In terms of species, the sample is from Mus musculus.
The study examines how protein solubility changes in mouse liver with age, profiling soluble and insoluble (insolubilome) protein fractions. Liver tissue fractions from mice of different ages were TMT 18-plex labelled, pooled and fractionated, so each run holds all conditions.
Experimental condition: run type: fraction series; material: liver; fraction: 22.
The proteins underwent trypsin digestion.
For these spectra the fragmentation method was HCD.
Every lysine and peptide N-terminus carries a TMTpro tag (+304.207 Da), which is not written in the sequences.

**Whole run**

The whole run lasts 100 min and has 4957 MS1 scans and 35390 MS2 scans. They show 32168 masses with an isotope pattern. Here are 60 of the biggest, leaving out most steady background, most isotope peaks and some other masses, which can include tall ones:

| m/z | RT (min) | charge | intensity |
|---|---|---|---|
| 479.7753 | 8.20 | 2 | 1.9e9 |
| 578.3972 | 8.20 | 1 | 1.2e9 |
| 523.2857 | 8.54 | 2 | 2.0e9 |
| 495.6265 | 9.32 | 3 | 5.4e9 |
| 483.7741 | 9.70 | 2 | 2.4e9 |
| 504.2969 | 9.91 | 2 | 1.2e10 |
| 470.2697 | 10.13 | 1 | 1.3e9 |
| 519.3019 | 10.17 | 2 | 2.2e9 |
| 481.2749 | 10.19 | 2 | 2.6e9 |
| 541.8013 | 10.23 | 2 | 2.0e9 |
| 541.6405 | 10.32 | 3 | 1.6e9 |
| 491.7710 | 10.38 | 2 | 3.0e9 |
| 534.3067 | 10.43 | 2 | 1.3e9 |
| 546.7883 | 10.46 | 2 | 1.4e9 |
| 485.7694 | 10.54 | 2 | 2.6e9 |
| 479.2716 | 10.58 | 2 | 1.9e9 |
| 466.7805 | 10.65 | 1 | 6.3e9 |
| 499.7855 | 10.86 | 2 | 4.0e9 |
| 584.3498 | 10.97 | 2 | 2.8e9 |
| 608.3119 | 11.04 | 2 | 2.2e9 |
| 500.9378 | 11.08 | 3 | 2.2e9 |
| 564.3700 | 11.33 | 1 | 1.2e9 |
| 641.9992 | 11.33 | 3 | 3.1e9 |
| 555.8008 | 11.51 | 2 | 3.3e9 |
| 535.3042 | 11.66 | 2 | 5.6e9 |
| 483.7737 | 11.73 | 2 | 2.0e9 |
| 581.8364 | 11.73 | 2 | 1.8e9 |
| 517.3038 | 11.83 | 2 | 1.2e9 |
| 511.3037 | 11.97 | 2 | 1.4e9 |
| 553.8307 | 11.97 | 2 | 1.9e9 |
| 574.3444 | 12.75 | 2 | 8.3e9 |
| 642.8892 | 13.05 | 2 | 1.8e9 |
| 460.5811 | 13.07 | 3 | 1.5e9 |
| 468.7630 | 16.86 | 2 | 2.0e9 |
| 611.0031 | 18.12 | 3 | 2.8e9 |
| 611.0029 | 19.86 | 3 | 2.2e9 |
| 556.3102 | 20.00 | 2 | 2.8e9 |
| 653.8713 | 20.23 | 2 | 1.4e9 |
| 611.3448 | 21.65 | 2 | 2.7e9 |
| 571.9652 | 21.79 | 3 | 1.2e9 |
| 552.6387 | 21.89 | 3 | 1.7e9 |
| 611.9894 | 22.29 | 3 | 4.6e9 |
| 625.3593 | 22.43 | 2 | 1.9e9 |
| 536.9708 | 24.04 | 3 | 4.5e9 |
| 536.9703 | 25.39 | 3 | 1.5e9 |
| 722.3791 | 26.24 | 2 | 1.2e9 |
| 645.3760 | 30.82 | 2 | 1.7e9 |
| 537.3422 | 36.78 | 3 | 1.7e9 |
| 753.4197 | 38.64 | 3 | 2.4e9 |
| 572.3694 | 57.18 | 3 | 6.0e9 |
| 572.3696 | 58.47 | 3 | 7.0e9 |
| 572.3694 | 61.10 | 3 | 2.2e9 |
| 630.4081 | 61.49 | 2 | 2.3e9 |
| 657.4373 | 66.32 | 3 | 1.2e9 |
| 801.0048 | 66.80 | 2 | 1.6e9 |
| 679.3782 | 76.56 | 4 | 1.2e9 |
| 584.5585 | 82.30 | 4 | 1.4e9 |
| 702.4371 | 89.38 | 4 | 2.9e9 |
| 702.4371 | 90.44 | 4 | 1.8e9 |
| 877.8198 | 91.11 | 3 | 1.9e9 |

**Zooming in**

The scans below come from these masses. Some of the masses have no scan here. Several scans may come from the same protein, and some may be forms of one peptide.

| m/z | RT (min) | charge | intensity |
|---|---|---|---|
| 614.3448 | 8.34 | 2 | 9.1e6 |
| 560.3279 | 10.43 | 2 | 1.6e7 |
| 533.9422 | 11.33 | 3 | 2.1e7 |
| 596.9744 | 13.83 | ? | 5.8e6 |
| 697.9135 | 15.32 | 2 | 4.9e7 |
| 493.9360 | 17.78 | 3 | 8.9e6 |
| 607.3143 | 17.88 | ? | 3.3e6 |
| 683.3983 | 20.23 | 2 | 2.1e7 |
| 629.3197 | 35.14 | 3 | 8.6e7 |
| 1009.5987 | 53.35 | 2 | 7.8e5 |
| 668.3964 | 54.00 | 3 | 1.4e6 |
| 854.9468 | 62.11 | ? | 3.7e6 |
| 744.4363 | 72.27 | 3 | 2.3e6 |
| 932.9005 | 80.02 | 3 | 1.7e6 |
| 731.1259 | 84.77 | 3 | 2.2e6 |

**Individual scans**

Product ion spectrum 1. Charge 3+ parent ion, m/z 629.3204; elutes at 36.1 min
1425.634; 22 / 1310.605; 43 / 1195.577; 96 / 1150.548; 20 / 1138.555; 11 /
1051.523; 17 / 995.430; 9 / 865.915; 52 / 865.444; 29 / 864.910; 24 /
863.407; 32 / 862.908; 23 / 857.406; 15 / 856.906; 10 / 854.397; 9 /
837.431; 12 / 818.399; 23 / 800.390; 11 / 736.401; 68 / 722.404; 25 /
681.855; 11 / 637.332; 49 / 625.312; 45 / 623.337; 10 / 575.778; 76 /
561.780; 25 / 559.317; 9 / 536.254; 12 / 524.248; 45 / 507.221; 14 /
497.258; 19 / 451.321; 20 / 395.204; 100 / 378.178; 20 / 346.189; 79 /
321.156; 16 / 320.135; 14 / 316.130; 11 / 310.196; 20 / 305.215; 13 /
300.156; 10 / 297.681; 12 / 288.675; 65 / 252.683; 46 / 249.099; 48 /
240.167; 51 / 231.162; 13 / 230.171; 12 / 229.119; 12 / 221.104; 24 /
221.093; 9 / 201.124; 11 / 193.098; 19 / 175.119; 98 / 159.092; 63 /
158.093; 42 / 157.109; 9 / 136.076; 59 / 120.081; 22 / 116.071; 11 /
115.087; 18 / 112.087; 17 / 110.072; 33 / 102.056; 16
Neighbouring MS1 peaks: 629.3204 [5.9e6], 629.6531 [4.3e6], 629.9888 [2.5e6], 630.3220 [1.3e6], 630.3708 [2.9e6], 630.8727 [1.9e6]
Peptide call: RDDGSWEVIEGYR (99%)
Annotation:
* 395.204 = y3
* 175.119 = y1
* 1195.577 = y10
* 346.189 = b3^2
* 575.778 = b7^2
* 736.401 = y6
* 288.675 = b2^2
* 159.092 = Imm-W
* 136.076 = Imm-Y
* 637.332 = y5
* 625.312 = b8^2
* 524.248 = y4
* 1310.605 = y11
* 158.093 = y1-17
* 865.444 = y7
* 818.399 = b5-17
* 1425.634 = y12
* 378.178 = y3-17
* 1150.548 = b7
* 193.098 = int GY-28
* 1051.523 = y8
* 112.087 = Imm-R-17
* 321.156 = y2-17
* 102.056 = Imm-E
* 507.221 = y4-17
* 305.215 = cleaved tag
* 231.162 = b1^2
* 229.119 = int EV
* 316.130 = int WE
* 1138.555 = y9
* 681.855 = b9^2
* 201.124 = int EV-28
* 300.156 = int IEG
* 559.317 = b2-17
* 157.109 = y1-18
* 221.093 = int GY

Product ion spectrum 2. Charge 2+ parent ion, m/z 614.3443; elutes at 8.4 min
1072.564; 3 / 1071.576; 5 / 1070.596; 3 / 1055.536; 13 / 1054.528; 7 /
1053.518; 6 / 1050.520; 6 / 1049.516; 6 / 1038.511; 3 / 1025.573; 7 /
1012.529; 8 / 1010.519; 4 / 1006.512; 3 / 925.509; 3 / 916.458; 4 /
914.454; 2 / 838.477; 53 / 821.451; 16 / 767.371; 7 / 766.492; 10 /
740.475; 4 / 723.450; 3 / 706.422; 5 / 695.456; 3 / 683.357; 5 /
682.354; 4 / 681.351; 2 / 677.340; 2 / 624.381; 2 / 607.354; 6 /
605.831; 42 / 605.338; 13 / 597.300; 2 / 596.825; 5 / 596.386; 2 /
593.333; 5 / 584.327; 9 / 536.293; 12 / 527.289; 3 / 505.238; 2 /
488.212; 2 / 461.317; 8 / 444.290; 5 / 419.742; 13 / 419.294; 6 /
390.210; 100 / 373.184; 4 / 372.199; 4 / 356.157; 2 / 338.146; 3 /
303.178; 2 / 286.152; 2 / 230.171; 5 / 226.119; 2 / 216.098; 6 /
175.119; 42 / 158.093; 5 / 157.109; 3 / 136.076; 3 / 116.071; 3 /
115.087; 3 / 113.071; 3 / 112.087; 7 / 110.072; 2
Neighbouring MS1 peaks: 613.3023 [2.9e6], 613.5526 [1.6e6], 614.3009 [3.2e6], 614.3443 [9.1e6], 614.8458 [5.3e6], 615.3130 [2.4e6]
Peptide call: RYVDSQR (99%)
Annotation:
* 390.210 = y3
* 838.477 = b4
* 175.119 = y1
* 605.831 = prec-17^2
* 821.451 = b4-17
* 605.338 = prec-18^2
* 419.742 = b4^2
* 461.317 = b1
* 112.087 = Imm-R-17
* 767.371 = y6
* 216.098 = int SQ
* 607.354 = b2-17
* 158.093 = y1-17
* 706.422 = b3-17
* 373.184 = y3-17
* 372.199 = y3-18
* 136.076 = Imm-Y
* 695.456 = a3
* 157.109 = y1-18
* 527.289 = b6^2
* 723.450 = b3
* 925.509 = b5
* 488.212 = y4-17
* 286.152 = y2-17
* 624.381 = b2
* 596.386 = a2
* 303.178 = y2
* 505.238 = y4

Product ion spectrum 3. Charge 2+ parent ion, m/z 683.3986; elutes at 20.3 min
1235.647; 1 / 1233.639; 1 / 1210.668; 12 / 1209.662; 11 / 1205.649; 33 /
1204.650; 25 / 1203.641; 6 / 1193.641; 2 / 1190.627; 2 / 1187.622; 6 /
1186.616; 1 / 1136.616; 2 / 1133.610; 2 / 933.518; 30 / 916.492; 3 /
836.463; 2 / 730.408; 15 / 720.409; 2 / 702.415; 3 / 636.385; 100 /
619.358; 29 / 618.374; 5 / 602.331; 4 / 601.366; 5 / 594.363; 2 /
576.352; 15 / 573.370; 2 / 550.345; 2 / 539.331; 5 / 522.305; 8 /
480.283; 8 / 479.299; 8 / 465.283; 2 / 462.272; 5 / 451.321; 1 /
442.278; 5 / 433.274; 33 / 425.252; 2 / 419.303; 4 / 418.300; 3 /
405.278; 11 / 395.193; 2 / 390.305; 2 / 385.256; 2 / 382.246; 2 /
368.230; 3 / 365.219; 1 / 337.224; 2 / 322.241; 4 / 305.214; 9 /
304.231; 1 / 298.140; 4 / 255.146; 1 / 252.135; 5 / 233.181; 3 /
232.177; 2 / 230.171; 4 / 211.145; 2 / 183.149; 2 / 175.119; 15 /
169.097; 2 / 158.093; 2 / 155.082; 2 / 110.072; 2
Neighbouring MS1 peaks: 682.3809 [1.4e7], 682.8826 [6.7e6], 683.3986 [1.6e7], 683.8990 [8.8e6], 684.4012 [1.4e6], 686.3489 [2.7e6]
Peptide call: QPAEPPGPLR (99%)
Annotation:
* 636.385 = y6
* 433.274 = b1
* 933.518 = y9
* 619.358 = y6-17
* 730.408 = b4
* 175.119 = y1
* 405.278 = a1
* 305.214 = cleaved tag
* 522.305 = y5-17
* 601.366 = b3
* 539.331 = y5
* 462.272 = int PPGPL
* 252.135 = int PPG
* 442.278 = y4
* 298.140 = int PAE
* 702.415 = a4
* 368.230 = y3-17
* 916.492 = y9-17
* 385.256 = y3
* 155.082 = int PG
* 158.093 = y1-17
* 425.252 = y4-17
* 169.097 = int PA
* 573.370 = a3
* 211.145 = int PL
* 395.193 = int PAEP
* 183.149 = int PL-28
* 836.463 = y8
* 365.219 = int PGPL

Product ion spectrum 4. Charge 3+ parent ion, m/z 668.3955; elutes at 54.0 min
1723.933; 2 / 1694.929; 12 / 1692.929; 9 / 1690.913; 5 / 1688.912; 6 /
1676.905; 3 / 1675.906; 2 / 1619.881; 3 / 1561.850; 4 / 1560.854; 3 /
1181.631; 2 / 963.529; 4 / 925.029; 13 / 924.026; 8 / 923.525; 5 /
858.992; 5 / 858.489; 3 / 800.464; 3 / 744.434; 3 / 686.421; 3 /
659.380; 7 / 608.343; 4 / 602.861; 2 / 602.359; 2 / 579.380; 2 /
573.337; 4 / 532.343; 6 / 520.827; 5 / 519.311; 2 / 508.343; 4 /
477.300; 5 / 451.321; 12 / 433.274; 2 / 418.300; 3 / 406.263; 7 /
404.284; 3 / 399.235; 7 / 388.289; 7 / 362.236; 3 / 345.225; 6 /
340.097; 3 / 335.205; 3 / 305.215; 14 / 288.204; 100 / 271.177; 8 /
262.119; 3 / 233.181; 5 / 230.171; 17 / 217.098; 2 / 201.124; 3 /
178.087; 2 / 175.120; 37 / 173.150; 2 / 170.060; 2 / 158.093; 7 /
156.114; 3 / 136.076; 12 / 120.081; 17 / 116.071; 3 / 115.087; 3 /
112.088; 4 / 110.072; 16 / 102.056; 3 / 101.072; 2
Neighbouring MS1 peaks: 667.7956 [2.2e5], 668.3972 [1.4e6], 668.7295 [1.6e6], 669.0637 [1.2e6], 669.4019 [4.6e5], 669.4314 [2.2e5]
Peptide call: TAMKYNLGLDLR (99%)
Annotation:
* 288.204 = y2
* 175.120 = y1
* 305.215 = cleaved tag
* 136.076 = Imm-Y
* 271.177 = y2-17
* 406.263 = b1
* 659.380 = b6^2
* 158.093 = y1-17
* 520.827 = b4^2
* 477.300 = b2
* 858.992 = b10^2 13C
* 112.088 = Imm-R-17
* 608.343 = b3
* 963.529 = y8
* 573.337 = y5
* 858.489 = b10^2
* 686.421 = y6
* 744.434 = b8^2
* 800.464 = y7
* 335.205 = y6-17^2
* 602.861 = b5^2 13C
* 602.359 = b5^2

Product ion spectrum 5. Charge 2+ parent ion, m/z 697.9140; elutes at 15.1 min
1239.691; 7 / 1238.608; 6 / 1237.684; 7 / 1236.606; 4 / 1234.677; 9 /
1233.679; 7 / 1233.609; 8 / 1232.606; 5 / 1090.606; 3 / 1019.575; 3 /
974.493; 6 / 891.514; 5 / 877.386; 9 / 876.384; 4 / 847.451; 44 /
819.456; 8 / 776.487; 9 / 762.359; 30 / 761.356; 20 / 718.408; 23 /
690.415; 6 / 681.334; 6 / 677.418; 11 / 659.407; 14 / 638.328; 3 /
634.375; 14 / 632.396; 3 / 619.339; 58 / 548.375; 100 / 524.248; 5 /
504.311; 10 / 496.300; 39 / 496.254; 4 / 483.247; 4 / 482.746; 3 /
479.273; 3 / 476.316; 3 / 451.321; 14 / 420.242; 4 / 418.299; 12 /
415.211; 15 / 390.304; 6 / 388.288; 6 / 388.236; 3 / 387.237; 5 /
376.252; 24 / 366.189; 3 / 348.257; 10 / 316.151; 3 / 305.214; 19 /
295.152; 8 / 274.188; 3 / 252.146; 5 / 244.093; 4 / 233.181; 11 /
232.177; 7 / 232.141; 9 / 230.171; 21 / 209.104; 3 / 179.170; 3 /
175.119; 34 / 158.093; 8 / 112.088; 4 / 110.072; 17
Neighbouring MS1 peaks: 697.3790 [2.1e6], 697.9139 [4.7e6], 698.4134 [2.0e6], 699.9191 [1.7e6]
Peptide call: AQDVEPK (99%)
Annotation:
* 548.375 = y2
* 619.339 = b3
* 847.451 = b5
* 376.252 = b1
* 718.408 = b4
* 305.214 = cleaved tag
* 659.407 = y3-18
* 451.321 = y1
* 677.418 = y3
* 504.311 = b2
* 348.257 = a1
* 776.487 = y4
* 819.456 = a5
* 690.415 = a4
* 891.514 = y5
* 244.093 = int QD
* 1019.575 = y6
* 476.316 = a2

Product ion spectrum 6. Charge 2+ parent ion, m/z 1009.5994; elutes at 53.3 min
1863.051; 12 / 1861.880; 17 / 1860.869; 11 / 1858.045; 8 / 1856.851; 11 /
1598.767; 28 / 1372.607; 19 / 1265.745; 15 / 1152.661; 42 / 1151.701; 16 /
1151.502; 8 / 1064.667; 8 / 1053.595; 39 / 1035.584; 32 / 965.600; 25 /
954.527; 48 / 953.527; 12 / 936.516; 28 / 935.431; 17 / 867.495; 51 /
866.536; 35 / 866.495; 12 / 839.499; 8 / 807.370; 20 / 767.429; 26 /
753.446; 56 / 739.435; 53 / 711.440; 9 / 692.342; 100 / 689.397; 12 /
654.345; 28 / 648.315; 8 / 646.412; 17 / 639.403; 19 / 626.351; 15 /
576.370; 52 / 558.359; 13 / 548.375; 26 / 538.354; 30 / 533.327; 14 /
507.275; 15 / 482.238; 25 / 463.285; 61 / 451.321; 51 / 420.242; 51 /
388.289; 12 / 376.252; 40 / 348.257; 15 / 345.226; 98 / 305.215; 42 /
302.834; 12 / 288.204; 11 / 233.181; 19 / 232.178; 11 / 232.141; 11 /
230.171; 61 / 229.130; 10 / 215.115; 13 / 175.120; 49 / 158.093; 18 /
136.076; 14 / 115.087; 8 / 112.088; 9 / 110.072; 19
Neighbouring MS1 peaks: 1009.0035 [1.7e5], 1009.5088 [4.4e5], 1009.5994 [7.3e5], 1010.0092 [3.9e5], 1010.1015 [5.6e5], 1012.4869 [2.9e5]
Peptide call: ASIYQSVVINTSK (99%)
Annotation:
* 463.285 = b2
* 753.446 = y4
* 739.435 = b4
* 576.370 = b3
* 451.321 = y1
* 867.495 = b5
* 954.527 = b6
* 305.215 = cleaved tag
* 1152.661 = b8
* 376.252 = b1
* 1053.595 = b7
* 866.536 = y5
* 1035.584 = b7-18
* 538.354 = y2
* 936.516 = b6-18
* 548.375 = a3
* 965.600 = y6
* 639.403 = y3
* 1151.701 = y8
* 1265.745 = b9
* 348.257 = a1
* 136.076 = Imm-Y
* 558.359 = b3-18
* 711.440 = a4
* 1064.667 = y7
* 839.499 = a5
Apparently also in the isolation window: DILPGEELSYDYSGR, 2+, precursor 1009.51. Ions: y1 175.120, y2 232.141, y4 482.238, b2 533.327, b3 646.412, y12 1372.607, y14 1598.767

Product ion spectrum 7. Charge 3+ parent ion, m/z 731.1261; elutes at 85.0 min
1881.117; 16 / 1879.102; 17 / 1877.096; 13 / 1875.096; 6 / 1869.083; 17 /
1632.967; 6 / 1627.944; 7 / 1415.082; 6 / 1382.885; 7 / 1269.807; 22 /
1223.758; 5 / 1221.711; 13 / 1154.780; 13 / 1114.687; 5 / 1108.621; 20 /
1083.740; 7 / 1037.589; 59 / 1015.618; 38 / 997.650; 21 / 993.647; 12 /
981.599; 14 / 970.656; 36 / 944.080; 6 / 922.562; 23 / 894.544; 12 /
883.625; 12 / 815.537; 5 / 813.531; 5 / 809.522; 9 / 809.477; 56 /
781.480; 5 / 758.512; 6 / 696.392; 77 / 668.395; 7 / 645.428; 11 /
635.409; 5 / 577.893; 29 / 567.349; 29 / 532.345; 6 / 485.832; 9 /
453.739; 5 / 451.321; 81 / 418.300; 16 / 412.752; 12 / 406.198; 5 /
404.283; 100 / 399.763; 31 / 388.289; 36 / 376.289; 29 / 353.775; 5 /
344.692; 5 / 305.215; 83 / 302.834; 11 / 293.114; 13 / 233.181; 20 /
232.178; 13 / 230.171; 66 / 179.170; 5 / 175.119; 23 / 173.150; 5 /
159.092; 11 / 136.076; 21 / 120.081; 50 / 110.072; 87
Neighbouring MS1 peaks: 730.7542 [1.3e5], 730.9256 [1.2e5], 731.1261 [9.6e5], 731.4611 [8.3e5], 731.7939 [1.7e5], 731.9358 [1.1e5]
Peptide call: VYELIDALSKK (99%)
Annotation:
* 404.283 = b1
* 305.215 = cleaved tag
* 451.321 = y1
* 696.392 = b3
* 1037.589 = b6
* 809.477 = b4
* 970.656 = y3
* 376.289 = a1
* 577.893 = y5^2
* 567.349 = b2
* 922.562 = b5
* 1269.807 = y6
* 136.076 = Imm-Y
* 1108.621 = b7
* 1221.711 = b8
* 293.114 = int YE
* 1154.780 = y5
* 894.544 = y10^2
* 883.625 = y2
* 485.832 = y3^2
* 668.395 = a3
* 1382.885 = y7
* 1083.740 = y4
* 406.198 = int YEL
* 635.409 = y6^2
* 781.480 = a4

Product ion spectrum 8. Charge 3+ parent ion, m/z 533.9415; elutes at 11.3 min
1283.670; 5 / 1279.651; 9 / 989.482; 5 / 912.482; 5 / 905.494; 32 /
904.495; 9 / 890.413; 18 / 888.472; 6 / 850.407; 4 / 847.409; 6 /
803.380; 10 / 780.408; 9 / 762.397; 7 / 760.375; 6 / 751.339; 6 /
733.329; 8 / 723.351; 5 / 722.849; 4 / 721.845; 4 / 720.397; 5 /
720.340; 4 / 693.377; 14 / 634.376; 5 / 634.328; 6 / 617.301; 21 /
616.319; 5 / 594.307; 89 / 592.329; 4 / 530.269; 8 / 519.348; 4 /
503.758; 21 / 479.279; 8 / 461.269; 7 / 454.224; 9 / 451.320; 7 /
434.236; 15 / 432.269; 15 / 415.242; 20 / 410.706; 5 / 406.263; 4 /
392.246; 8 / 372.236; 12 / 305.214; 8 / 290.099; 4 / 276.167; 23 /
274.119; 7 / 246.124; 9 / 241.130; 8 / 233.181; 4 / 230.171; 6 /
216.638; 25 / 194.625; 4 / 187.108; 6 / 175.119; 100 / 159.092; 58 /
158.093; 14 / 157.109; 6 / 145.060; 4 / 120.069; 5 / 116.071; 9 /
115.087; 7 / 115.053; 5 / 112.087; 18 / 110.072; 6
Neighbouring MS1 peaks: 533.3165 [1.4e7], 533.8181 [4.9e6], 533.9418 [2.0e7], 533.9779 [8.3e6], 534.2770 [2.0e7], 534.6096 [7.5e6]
Peptide call: SSDVSWSDTRR (99%)
Annotation:
* 175.119 = y1
* 594.307 = b3
* 159.092 = Imm-W
* 216.638 = y3^2
* 503.758 = y8^2
* 617.301 = y5-17
* 415.242 = y3-17
* 112.087 = Imm-R-17
* 890.413 = y7-17
* 432.269 = y3
* 158.093 = y1-17
* 693.377 = b4
* 803.380 = y6-17
* 246.124 = int SW-28
* 454.224 = y7^2
* 780.408 = b5
* 479.279 = b2
* 305.214 = cleaved tag
* 530.269 = y4-17
* 392.246 = b1
* 274.119 = int SW
* 461.269 = b2-18
* 762.397 = b5-18
* 187.108 = int VS
* 157.109 = y1-18
* 634.328 = y5
* 989.482 = y8-17
* 410.706 = y6^2
* 616.319 = y5-18

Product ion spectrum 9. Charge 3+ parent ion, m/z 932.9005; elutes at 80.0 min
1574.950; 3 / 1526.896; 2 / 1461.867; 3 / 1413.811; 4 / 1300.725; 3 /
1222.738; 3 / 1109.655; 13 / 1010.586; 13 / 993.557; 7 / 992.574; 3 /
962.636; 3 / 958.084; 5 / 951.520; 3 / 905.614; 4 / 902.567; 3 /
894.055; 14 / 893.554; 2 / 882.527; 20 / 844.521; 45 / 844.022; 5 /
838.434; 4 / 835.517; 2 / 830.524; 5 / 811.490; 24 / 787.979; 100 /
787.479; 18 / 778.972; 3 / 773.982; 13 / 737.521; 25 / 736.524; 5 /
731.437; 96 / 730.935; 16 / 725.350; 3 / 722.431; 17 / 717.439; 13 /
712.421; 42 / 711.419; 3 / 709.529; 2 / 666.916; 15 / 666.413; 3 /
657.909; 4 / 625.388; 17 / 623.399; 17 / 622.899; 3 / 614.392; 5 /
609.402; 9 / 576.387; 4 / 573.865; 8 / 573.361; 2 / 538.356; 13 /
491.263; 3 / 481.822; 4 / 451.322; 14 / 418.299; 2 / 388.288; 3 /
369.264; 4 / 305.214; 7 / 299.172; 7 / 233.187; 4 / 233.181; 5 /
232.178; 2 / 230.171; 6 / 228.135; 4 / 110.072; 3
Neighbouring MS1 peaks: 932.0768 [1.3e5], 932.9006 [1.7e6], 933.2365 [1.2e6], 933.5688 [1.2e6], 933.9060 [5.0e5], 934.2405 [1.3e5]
Peptide call: KPAGPSVSELIVQAVSSSK (99%)
Annotation:
* 787.979 = b10^2
* 731.437 = b9^2
* 844.521 = b11^2
* 712.421 = y4
* 737.521 = b1
* 811.490 = y5
* 882.527 = y6
* 722.431 = b9-18^2
* 623.399 = b7^2
* 625.388 = y3
* 666.916 = b8^2
* 451.322 = y1
* 894.055 = b12^2
* 1109.655 = y8
* 1010.586 = y7
* 538.356 = y2
* 573.865 = b6^2
* 305.214 = cleaved tag
* 299.172 = int VQA
* 993.557 = y7-17
* 958.084 = b13^2
* 614.392 = b7-18^2
* 481.822 = b4^2
* 228.135 = int VQ
* 657.909 = b8-18^2
* 905.614 = b3
* 369.264 = b1^2
* 992.574 = y7-18
* 962.636 = b4
* 1574.950 = b10
* 778.972 = b10-18^2
* 1461.867 = b9
* 1222.738 = y9
* 835.517 = b11-18^2
* 709.529 = a1

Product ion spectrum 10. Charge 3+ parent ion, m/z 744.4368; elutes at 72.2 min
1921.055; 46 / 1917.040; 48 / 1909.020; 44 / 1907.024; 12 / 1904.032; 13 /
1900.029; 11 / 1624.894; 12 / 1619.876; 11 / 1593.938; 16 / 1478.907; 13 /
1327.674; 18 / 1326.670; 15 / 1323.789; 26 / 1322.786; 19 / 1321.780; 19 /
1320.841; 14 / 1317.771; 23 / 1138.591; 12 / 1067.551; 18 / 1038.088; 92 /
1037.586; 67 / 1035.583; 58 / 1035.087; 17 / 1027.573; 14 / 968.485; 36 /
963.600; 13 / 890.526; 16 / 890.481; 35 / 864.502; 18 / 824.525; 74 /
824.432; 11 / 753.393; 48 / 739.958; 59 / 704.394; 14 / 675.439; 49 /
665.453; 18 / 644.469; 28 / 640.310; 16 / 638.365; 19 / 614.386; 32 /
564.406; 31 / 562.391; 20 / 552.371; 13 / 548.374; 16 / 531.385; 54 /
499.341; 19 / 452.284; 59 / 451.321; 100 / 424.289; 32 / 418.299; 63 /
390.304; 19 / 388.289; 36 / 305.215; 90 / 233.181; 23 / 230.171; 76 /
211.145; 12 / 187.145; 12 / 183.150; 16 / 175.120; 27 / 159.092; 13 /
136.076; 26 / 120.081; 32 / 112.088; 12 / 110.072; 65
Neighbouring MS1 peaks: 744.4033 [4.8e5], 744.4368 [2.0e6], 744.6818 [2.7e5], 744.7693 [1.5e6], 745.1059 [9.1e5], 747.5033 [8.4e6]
Peptide call: FWDASGVALRPLYK (99%)
Annotation:
* 451.321 = y1
* 305.215 = cleaved tag
* 824.525 = y4
* 452.284 = b1
* 739.958 = y11^2
* 753.393 = b3
* 968.485 = b6
* 120.081 = Imm-F
* 424.289 = a1
* 614.386 = y2
* 136.076 = Imm-Y
* 638.365 = b2
* 1067.551 = b7
* 1593.938 = y12
* 704.394 = b10^2
* 1320.841 = y9
* 159.092 = Imm-W
* 963.600 = y5-17
* 1478.907 = y11
* 1138.591 = b8
* 112.088 = Imm-R-17
* 824.432 = b4

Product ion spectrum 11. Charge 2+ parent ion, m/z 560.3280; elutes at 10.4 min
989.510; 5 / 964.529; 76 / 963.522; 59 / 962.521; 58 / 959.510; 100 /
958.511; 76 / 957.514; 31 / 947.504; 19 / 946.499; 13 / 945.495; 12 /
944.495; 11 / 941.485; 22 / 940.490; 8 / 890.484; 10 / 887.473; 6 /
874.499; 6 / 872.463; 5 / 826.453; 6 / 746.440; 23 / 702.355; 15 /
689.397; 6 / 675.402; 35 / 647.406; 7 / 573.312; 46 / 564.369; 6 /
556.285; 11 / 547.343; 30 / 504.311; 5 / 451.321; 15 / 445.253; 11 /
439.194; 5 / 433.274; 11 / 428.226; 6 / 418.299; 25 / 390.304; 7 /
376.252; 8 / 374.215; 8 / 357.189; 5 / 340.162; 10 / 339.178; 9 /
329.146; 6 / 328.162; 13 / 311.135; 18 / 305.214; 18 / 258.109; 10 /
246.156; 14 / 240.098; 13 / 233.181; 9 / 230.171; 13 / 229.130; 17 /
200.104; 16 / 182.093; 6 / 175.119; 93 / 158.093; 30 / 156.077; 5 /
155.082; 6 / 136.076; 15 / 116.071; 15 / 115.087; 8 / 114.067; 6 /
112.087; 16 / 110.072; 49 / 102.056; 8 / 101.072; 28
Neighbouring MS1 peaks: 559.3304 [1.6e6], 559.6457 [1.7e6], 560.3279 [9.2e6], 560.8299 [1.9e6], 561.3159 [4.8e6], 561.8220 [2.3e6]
Peptide call: LEQAQAR (99%)
Annotation:
* 175.119 = y1
* 573.312 = y5
* 675.402 = b3
* 158.093 = y1-17
* 547.343 = b2
* 101.072 = Imm-Q
* 418.299 = b1
* 746.440 = b4
* 305.214 = cleaved tag
* 311.135 = int EQA-18
* 229.130 = y2-17
* 112.087 = Imm-R-17
* 702.355 = y6
* 246.156 = y2
* 328.162 = int QAQ
* 556.285 = y5-17
* 445.253 = y4
* 374.215 = y3
* 102.056 = Imm-E
* 390.304 = a1
* 647.406 = a3
* 428.226 = y4-17
* 329.146 = int EQA
* 874.499 = b5
* 357.189 = y3-17

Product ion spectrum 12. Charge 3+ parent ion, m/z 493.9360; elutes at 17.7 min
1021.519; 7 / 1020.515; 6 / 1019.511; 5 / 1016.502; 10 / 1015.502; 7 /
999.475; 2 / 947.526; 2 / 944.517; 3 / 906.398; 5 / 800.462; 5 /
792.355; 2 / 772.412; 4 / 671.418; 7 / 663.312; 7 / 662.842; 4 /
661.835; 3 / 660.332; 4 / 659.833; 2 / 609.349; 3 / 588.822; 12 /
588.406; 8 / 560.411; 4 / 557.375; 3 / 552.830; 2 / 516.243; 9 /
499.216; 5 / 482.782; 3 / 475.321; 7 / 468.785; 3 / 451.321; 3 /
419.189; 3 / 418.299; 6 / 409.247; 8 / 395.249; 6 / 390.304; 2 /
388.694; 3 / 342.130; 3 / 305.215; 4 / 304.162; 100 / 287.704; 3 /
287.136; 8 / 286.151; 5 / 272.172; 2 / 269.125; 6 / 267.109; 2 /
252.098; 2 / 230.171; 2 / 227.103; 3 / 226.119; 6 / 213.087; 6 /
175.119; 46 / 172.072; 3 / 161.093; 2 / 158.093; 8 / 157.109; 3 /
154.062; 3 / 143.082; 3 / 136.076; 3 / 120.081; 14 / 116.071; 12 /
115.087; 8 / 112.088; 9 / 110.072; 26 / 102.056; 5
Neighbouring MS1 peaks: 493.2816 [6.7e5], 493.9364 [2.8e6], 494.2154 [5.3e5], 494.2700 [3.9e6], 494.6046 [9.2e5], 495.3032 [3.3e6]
Peptide call: LRNEFPDER (99%)
Annotation:
* 304.162 = y2
* 175.119 = y1
* 120.081 = Imm-F
* 588.822 = b7^2
* 112.088 = Imm-R-17
* 516.243 = y4
* 409.247 = b4^2
* 287.136 = y2-17
* 158.093 = y1-17
* 663.312 = y5
* 671.418 = b3-17
* 418.299 = b1
* 213.087 = int PD
* 102.056 = Imm-E
* 499.216 = y4-17
* 286.151 = y2-18
* 906.398 = y7
* 800.462 = b4-17
* 305.215 = cleaved tag
* 557.375 = b2-17
* 287.704 = b2^2
* 482.782 = b5^2
* 157.109 = y1-18
* 342.130 = int PDE
* 419.189 = y3
* 947.526 = b5-17
* 390.304 = a1
* 792.355 = y6

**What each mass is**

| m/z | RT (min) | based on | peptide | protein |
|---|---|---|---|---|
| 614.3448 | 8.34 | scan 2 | RYVDSQR | Fmo5 |
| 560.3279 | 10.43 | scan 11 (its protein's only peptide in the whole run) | LEQAQAR | Kank3 (rests on one peptide) |
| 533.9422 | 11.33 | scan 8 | SSDVSWSDTRR | Tcerg1 |
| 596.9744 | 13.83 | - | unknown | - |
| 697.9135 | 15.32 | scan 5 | AQDVEPK | Tns1 |
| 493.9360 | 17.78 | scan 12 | LRNEFPDER | Gde1 |
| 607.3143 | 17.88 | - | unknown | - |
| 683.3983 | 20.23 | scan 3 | QPAEPPGPLR | Tns1 |
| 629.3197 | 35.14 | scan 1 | RDDGSWEVIEGYR | Glud1 |
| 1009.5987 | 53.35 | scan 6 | ASIYQSVVINTSK | Fmo5 |
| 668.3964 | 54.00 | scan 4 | TAMKYNLGLDLR | Glud1 |
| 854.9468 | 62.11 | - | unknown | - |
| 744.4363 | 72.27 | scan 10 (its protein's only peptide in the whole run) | FWDASGVALRPLYK | Llgl1 (rests on one peptide) |
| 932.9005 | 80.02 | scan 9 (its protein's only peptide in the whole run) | KPAGPSVSELIVQAVSSSK | H1-1 (rests on one peptide) |
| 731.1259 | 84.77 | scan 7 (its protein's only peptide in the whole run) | VYELIDALSKK | Rbsn (rests on one peptide) |

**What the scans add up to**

- Scans 1 and 4: 2 peptides of Glutamate dehydrogenase 1, mitochondrial (Glud1, P26443). These scans cover residues 124-136 and 524-535 of its 558 residues.
- Scans 2 and 6: 2 peptides of Flavin-containing monooxygenase 5 (Fmo5, P97872). These scans cover residues 53-65 and 419-425 of its 533 residues.
- Scans 3 and 5: 2 peptides of Tensin-1 (Tns1, E9Q0S6). These scans cover residues 1040-1049 and 1194-1200 of its 1888 residues.